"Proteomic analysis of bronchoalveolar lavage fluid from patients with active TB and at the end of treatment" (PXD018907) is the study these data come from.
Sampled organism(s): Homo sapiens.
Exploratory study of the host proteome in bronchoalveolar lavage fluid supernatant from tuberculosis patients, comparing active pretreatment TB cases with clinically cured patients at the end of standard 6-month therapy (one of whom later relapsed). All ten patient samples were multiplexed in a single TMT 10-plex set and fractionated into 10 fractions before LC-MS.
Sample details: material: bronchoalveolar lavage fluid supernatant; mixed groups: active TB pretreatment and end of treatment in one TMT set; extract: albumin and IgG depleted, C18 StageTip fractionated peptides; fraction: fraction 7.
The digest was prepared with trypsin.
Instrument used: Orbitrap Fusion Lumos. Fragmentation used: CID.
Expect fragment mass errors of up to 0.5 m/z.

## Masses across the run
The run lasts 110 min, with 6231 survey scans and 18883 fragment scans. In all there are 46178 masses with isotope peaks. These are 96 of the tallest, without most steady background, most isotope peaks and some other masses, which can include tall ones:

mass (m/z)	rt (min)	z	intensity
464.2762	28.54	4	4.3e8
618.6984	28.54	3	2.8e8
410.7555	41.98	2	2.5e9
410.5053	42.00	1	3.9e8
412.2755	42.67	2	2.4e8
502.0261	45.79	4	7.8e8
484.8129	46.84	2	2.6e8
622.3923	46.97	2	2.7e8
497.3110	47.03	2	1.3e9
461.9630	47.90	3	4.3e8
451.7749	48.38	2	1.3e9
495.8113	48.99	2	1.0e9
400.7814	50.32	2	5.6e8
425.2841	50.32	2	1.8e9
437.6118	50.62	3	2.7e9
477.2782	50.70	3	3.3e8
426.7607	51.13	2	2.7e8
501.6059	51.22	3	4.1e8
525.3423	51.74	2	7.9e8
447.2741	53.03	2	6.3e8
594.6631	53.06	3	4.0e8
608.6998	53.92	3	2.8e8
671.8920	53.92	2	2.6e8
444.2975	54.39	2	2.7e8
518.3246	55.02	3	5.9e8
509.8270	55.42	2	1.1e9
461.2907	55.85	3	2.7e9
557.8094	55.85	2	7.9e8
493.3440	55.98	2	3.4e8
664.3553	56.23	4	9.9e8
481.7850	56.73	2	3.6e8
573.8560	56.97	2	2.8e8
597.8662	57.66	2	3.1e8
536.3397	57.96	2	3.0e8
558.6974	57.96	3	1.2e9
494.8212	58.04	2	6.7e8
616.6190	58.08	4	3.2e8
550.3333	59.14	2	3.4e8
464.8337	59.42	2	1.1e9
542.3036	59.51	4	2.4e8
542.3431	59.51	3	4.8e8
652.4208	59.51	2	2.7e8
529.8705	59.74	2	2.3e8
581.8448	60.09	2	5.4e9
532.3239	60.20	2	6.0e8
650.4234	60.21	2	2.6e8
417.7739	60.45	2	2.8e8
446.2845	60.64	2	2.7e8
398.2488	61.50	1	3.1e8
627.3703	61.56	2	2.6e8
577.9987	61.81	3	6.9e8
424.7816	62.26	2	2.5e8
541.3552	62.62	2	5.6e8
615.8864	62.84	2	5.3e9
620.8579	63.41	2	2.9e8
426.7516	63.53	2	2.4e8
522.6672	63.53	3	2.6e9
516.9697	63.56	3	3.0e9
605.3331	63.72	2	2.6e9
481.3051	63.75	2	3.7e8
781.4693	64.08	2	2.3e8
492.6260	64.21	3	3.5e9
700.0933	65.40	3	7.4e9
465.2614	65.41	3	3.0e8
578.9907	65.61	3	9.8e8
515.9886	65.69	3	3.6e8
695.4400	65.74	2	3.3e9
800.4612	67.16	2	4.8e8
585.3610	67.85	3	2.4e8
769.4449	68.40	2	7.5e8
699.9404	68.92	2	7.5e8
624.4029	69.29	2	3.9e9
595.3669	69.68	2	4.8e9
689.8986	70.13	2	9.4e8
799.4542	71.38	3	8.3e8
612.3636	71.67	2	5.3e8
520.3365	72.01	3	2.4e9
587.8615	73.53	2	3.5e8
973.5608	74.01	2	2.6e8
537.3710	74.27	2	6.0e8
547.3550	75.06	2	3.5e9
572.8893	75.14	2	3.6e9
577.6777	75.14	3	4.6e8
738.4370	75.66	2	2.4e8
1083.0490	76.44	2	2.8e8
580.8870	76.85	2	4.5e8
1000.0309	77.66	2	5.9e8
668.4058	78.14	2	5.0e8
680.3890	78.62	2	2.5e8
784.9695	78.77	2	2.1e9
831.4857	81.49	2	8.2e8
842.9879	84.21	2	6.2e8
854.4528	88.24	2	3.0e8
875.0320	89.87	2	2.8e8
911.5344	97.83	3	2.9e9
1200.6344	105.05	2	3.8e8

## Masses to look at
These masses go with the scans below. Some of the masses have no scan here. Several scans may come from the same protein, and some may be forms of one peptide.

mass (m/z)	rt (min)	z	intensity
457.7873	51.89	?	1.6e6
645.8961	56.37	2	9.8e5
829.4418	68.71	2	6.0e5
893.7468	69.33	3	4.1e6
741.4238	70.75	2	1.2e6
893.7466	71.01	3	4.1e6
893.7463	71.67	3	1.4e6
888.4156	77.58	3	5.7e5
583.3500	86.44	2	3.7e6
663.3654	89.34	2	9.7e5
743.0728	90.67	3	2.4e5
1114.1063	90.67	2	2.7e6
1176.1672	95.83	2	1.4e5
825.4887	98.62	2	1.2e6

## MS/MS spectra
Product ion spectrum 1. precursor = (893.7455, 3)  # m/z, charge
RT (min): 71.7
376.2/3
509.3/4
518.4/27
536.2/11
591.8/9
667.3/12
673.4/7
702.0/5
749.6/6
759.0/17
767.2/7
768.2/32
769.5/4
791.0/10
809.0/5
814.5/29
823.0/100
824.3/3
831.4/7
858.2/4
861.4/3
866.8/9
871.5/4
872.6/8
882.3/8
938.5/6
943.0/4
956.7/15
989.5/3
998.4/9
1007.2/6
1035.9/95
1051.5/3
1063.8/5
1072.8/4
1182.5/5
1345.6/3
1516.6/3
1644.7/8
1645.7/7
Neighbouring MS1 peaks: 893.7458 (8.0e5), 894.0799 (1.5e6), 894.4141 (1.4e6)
Interpretation: [TMT6plex]-MHSM[Oxidation]N[Deamidated]GFMYGNQPGLTMC[Carbamidomethyl]K[TMT6plex] [65%]; alternatively [TMT6plex]-M[Oxidation]HSMN[Deamidated]GFMYGNQPGLTMC[Carbamidomethyl]K[TMT6plex] [25%]; alternatively [TMT6plex]-MH[Oxidation]SMN[Deamidated]GFMYGNQPGLTMC[Carbamidomethyl]K[TMT6plex] [10%]
Positional isomers that this scan does not fully resolve.
Source protein: Ceruloplasmin (CP, P00450)
Identified fragments, taking the likeliest candidate: 376.2 = y1, 518.4 = y7 2+, 536.2 = y2, 591.8 = b8 2+, 667.3 = y3, 673.4 = b9 2+, 702.0 = b10 2+, 749.6 = y11 2+, 759.0 = b11 2+, 768.2 = y4, 823.0 = b12 2+, 871.5 = b13 2+, 938.5 = y6, 956.7 = b15 2+, 998.4 = b16-NH3 2+ or b16-H2O 2+, 1007.2 = b16 2+, 1051.5 = b7, 1182.5 = b8, 1345.6 = b9, 1516.6 = b11, 1644.7 = b12, 1645.7 = b12 M+1

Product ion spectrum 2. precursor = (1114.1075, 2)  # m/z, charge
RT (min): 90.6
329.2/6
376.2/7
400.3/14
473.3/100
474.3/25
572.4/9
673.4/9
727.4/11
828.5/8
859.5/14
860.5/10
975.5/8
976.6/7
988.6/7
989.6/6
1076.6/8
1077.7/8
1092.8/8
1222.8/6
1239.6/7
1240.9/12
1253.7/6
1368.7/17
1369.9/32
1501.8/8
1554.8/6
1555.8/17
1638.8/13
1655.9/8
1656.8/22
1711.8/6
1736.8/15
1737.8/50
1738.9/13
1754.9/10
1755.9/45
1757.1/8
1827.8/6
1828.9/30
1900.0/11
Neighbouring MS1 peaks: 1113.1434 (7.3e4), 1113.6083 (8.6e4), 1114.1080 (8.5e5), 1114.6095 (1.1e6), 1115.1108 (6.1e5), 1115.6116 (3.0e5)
Interpretation: [TMT6plex]-VAPTETFTYEWTVPK[TMT6plex] [99%]
Source protein: Ceruloplasmin (CP, P00450)
Identified fragments: 329.2 = b1, 376.2 = y1, 400.3 = b2, 473.3 = y2, 474.3 = y2 M+1, 572.4 = y3, 673.4 = y4, 727.4 = b5, 828.5 = b6, 859.5 = y5, 975.5 = b7, 988.6 = y6, 1076.6 = b8, 1239.6 = b9, 1368.7 = b10, 1554.8 = b11, 1638.8 = b12-NH3, 1655.9 = b12, 1736.8 = b13-H2O, 1737.8 = b13-NH3, 1738.9 = b13-NH3 M+1, 1754.9 = b13, 1827.8 = y13

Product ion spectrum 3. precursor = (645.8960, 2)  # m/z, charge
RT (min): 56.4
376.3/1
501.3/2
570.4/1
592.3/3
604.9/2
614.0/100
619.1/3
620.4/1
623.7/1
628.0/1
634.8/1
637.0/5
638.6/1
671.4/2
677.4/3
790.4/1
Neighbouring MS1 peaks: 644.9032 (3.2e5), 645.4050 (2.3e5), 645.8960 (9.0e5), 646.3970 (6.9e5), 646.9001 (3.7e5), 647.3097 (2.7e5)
Interpretation: [TMT6plex]-TGLIGPM[Oxidation]K[TMT6plex] [90%]; alternatively [TMT6plex]-TGLIGP[Oxidation]MK[TMT6plex] [5%]
Positional isomers that this scan does not fully resolve.
Source protein: Ceruloplasmin (CP, P00450)
Identified fragments, taking the likeliest candidate: 376.3 = y1, 501.3 = b3, 637.0 = precursor-H2O 2+, 671.4 = b5, 677.4 = y4

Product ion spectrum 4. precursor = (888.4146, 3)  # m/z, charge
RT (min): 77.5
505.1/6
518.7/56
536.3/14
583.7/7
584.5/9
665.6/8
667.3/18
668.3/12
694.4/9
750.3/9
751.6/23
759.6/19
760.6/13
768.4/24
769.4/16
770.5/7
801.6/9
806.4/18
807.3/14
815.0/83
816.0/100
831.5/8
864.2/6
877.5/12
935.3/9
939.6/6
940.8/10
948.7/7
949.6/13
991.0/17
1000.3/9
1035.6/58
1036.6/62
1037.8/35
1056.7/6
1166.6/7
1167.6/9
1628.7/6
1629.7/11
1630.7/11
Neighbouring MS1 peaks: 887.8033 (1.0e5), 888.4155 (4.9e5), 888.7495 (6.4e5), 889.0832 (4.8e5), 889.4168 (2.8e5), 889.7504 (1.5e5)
Interpretation: [TMT6plex]-MHSMN[Deamidated]GFMYGNQPGLTMC[Carbamidomethyl]K[TMT6plex] [85%]; alternatively another sequence or form [15%]
Source protein: Ceruloplasmin (CP, P00450)
Identified fragments: 518.7 = b7 2+ or y7 2+, 536.3 = y2, 583.7 = b8 2+, 665.6 = b9 2+, 667.3 = y3, 768.4 = y4, 815.0 = b12 2+ or y12 2+, 831.5 = b5, 939.6 = b15-H2O 2+, 948.7 = b15 2+, 1035.6 = y7, 1166.6 = b8

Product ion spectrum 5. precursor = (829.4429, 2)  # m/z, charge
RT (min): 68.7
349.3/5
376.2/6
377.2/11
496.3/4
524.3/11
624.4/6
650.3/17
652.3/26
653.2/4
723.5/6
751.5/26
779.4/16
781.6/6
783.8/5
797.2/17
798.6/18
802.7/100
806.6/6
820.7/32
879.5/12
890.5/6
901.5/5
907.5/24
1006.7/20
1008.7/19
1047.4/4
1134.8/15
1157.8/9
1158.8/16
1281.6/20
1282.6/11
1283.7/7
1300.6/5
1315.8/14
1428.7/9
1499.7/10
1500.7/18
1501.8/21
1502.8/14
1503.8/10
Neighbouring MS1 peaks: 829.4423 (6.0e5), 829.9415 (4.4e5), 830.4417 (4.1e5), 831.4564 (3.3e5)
Interpretation: [TMT6plex]-FFQVQEC[Carbamidomethyl]NK[TMT6plex] [99%]
Source protein: Ceruloplasmin (CP, P00450)
Identified fragments: 349.3 = a1, 376.2 = y1, 377.2 = b1, 496.3 = a2, 524.3 = b2, 624.4 = a3, 650.3 = y3, 652.3 = b3, 653.2 = b3 M+1, 723.5 = a4, 751.5 = b4, 779.4 = y4, 820.7 = precursor-H2O 2+, 879.5 = b5, 890.5 = y5-NH3, 907.5 = y5, 1006.7 = y6, 1134.8 = y7, 1281.6 = y8

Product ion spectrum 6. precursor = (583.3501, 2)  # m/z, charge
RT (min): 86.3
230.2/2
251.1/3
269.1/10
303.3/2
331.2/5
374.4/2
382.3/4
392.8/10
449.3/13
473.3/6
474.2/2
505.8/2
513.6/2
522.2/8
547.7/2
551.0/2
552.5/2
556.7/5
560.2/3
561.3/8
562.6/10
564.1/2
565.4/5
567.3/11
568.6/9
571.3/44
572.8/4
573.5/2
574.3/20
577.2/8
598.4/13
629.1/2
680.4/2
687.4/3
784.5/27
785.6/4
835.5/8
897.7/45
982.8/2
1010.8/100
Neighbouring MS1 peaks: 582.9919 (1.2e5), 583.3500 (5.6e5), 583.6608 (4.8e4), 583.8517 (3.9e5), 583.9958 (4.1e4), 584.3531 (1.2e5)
Interpretation: [TMT6plex]-TPGIWLLH [99%]
Source protein: Ceruloplasmin (CP, P00450)
Identified fragments: 251.1 = y2-H2O, 269.1 = y2, 303.3 = a1, 331.2 = b1, 382.3 = y3, 574.3 = precursor-H2O 2+, 598.4 = b4, 784.5 = b5, 785.6 = b5 M+1, 835.5 = y7, 897.7 = b6, 1010.8 = b7

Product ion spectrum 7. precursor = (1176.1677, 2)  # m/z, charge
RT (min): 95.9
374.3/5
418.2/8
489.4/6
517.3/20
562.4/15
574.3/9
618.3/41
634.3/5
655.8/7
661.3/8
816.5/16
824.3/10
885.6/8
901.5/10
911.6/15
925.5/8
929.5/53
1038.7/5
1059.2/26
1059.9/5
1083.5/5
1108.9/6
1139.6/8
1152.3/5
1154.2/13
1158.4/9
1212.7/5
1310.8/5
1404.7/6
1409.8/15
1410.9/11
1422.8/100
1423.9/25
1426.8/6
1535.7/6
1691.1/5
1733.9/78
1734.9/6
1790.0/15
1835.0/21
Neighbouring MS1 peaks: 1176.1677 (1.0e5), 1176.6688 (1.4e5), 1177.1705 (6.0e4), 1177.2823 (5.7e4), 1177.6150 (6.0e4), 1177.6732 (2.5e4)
Interpretation: [TMT6plex]-STVTPTLPGETLTYVWK[TMT6plex] [99%]
Source protein: Ceruloplasmin (CP, P00450)
Identified fragments: 418.2 = b2, 489.4 = a3, 517.3 = b3, 562.4 = y2, 618.3 = b4, 661.3 = y3, 816.5 = b6, 824.3 = y4, 901.5 = a7, 911.6 = b7-H2O, 925.5 = y5, 929.5 = b7, 1038.7 = y6, 1083.5 = b9, 1139.6 = y7, 1212.7 = b10, 1404.7 = y10-H2O, 1422.8 = y10, 1423.9 = y10 M+1, 1426.8 = b12, 1535.7 = y11, 1691.1 = b14, 1733.9 = y13, 1734.9 = y13 M+1, 1790.0 = b15, 1835.0 = y14

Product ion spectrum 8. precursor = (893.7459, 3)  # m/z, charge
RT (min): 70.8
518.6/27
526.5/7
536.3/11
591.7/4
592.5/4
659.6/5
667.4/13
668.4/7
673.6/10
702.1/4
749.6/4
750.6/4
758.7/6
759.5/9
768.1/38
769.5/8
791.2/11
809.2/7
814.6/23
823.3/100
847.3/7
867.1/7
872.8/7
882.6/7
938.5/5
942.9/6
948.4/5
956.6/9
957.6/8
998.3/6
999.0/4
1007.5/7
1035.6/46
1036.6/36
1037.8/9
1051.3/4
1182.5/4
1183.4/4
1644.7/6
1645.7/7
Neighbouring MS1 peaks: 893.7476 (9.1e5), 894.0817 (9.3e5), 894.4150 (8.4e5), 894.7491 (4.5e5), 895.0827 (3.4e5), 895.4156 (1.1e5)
Interpretation: [TMT6plex]-MHSM[Oxidation]N[Deamidated]GFMYGNQPGLTMC[Carbamidomethyl]K[TMT6plex] [45%]; alternatively [TMT6plex]-M[Oxidation]HSMN[Deamidated]GFMYGNQPGLTMC[Carbamidomethyl]K[TMT6plex] [40%]; alternatively [TMT6plex]-MH[Oxidation]SMN[Deamidated]GFMYGNQPGLTMC[Carbamidomethyl]K[TMT6plex] [10%]
Positional isomers that this scan does not fully resolve.
Source protein: Ceruloplasmin (CP, P00450)
Identified fragments, taking the likeliest candidate: 518.6 = y7 2+, 536.3 = y2, 591.7 = b8 2+, 667.4 = y3, 668.4 = y3 M+1, 673.6 = b9 2+, 749.6 = y11 2+, 758.7 = b11 2+, 814.6 = y12 2+ or b12-NH3 2+, 823.3 = b12 2+, 847.3 = b5, 938.5 = y6, 956.6 = b15 2+, 1035.6 = y7, 1036.6 = y7 M+1, 1182.5 = b8, 1644.7 = b12, 1645.7 = b12 M+1

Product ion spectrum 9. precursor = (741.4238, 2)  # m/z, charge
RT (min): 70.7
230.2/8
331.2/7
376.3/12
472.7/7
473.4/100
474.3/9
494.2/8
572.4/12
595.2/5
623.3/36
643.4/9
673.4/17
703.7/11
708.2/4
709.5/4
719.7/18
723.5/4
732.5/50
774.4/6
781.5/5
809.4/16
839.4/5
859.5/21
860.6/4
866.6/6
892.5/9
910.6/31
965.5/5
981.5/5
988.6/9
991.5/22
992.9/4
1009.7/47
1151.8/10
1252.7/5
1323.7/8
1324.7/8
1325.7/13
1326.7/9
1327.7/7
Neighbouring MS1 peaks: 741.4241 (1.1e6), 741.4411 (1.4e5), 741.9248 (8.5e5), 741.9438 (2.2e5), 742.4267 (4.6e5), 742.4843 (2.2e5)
Compared with scan 2, this peptide measures about 745.37 Da lighter. The peaks in common include scan 2's y1, y2, y3, y4, y5 and y6. Shifted by that mass: scan 2's b8 to 331.2 (b1 here), b9 to 494.2 (b2 here), b10 to 623.3 (b3 here), b11 to 809.4 (b4 here), b12 to 910.6 (b5 here).
Interpretation: [TMT6plex]-TYEWTVPK[TMT6plex] [99%]
Source protein: Ceruloplasmin (CP, P00450)
Identified fragments: 331.2 = b1, 376.3 = y1, 473.4 = y2, 474.3 = y2 M+1, 494.2 = b2, 572.4 = y3, 595.2 = a3, 623.3 = b3, 673.4 = y4, 732.5 = precursor-H2O 2+, 781.5 = a4, 809.4 = b4, 859.5 = y5, 860.6 = y5 M+1, 892.5 = b5-H2O, 910.6 = b5, 981.5 = a6, 988.6 = y6, 991.5 = b6-H2O, 1009.7 = b6, 1151.8 = y7

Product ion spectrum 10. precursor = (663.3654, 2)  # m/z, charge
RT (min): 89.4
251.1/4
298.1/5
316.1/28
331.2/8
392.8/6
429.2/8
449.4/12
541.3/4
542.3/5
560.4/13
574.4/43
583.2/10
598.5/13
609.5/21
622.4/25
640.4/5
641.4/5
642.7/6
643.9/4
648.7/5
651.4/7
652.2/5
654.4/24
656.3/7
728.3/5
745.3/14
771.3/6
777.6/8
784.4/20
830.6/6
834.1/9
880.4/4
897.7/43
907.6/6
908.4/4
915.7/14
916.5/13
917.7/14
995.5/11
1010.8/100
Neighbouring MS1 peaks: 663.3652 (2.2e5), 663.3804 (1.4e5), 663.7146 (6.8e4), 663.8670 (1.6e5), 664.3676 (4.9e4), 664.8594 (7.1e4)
Against scan 6, this peptide measures about 160.03 Da heavier. Recurring here: scan 6's b1, b4, b5, b6 and b7. Shifted by that mass: that scan's y2 to 429.2 (y3 here), y3 to 542.3 (y4 here), y7 to 995.5 (y8 here).
Interpretation: [TMT6plex]-TPGIWLLHC[Carbamidomethyl] [99%]
Source protein: Ceruloplasmin (CP, P00450)
Identified fragments: 298.1 = y2-H2O, 316.1 = y2, 331.2 = b1, 429.2 = y3, 542.3 = y4, 574.4 = b8 2+, 598.5 = b4, 654.4 = precursor-H2O 2+, 728.3 = y5, 784.4 = b5, 897.7 = b6, 995.5 = y8, 1010.8 = b7

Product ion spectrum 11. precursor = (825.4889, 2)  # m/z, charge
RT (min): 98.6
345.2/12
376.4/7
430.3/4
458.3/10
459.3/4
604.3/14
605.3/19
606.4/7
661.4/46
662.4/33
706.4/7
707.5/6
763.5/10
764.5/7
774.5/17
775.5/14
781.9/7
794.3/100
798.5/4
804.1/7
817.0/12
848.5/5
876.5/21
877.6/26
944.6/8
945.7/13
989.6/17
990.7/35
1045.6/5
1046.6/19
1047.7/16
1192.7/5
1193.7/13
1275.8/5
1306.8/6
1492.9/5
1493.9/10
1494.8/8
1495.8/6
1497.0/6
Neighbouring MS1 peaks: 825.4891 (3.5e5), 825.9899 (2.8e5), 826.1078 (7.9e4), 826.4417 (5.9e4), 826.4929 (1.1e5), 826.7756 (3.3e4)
Interpretation: [TMT6plex]-DIFTGLIGPMK[TMT6plex] [99%]
Source protein: Ceruloplasmin (CP, P00450)
Identified fragments: 345.2 = b1, 376.4 = y1, 430.3 = a2, 458.3 = b2, 459.3 = b2 M+1, 604.3 = y3, 605.3 = b3, 606.4 = b3 M+1, 661.4 = y4, 706.4 = b4, 763.5 = b5, 774.5 = y5, 848.5 = a6, 876.5 = b6, 944.6 = y7, 989.6 = b7, 1045.6 = y8, 1046.6 = b8, 1047.7 = b8 M+1, 1192.7 = y9

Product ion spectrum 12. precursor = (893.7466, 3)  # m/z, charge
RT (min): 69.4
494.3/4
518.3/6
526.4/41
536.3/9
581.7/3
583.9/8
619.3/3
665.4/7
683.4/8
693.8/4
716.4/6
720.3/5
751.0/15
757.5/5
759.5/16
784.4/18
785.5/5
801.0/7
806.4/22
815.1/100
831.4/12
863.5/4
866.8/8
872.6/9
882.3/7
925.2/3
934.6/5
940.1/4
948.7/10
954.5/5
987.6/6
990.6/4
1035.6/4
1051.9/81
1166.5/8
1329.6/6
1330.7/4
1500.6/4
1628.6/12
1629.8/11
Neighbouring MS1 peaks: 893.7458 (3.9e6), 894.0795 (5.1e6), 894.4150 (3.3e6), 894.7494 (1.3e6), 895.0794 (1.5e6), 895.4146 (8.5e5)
Compared with scan 4, this peptide measures about 16.00 Da heavier. The peaks in common include scan 4's b5, b8, b8 2+, b15 2+ and y2. Shifted by that mass: that scan's y3 to 683.4, y4 to 784.4.
Interpretation: [TMT6plex]-MHSMN[Deamidated]GFMYGNQPGLTM[Oxidation]C[Carbamidomethyl]K[TMT6plex] [95%]
Source protein: Ceruloplasmin (CP, P00450)
Identified fragments: 526.4 = y7 2+, 536.3 = y2, 583.9 = b8 2+, 683.4 = y3, 693.8 = b10 2+, 716.4 = b4, 751.0 = b11 2+, 757.5 = y11 2+, 784.4 = y4, 785.5 = y4 M+1, 815.1 = b12 2+, 831.4 = b5, 863.5 = b13 2+, 925.2 = y14 2+, 948.7 = b15 2+, 954.5 = y6, 1035.6 = b7, 1166.5 = b8, 1329.6 = b9, 1330.7 = b9 M+1, 1500.6 = b11, 1628.6 = b12, 1629.8 = b12 M+1

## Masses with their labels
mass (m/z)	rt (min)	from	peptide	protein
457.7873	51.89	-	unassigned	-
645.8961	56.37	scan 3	[TMT6plex]-TGLIGPM[Oxidation]K[TMT6plex] (site uncertain)	CP
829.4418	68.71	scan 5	[TMT6plex]-FFQVQEC[Carbamidomethyl]NK[TMT6plex]	CP
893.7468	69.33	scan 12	[TMT6plex]-MHSMN[Deamidated]GFMYGNQPGLTM[Oxidation]C[Carbamidomethyl]K[TMT6plex]	CP
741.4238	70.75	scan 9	[TMT6plex]-TYEWTVPK[TMT6plex]	CP
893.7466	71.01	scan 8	[TMT6plex]-MHSM[Oxidation]N[Deamidated]GFMYGNQPGLTMC[Carbamidomethyl]K[TMT6plex] (site uncertain)	CP
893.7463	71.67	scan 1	[TMT6plex]-MHSM[Oxidation]N[Deamidated]GFMYGNQPGLTMC[Carbamidomethyl]K[TMT6plex] (site uncertain)	CP
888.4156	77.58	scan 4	[TMT6plex]-MHSMN[Deamidated]GFMYGNQPGLTMC[Carbamidomethyl]K[TMT6plex]	CP
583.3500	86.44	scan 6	[TMT6plex]-TPGIWLLH	CP
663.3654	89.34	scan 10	[TMT6plex]-TPGIWLLHC[Carbamidomethyl]	CP
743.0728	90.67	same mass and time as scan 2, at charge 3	[TMT6plex]-VAPTETFTYEWTVPK[TMT6plex]	CP
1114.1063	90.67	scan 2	[TMT6plex]-VAPTETFTYEWTVPK[TMT6plex]	CP
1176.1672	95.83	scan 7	[TMT6plex]-STVTPTLPGETLTYVWK[TMT6plex]	CP
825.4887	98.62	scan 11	[TMT6plex]-DIFTGLIGPMK[TMT6plex]	CP

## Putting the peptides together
- Scans 1, 2, 3, 4, 5, 6, 7, 8, 9, 10, 11 and 12: 9 peptides of Ceruloplasmin (CP, P00450). These scans cover residues 351-359, 509-523, 548-558, 620-638, 844-860 and 1032-1040 of its 1065 residues.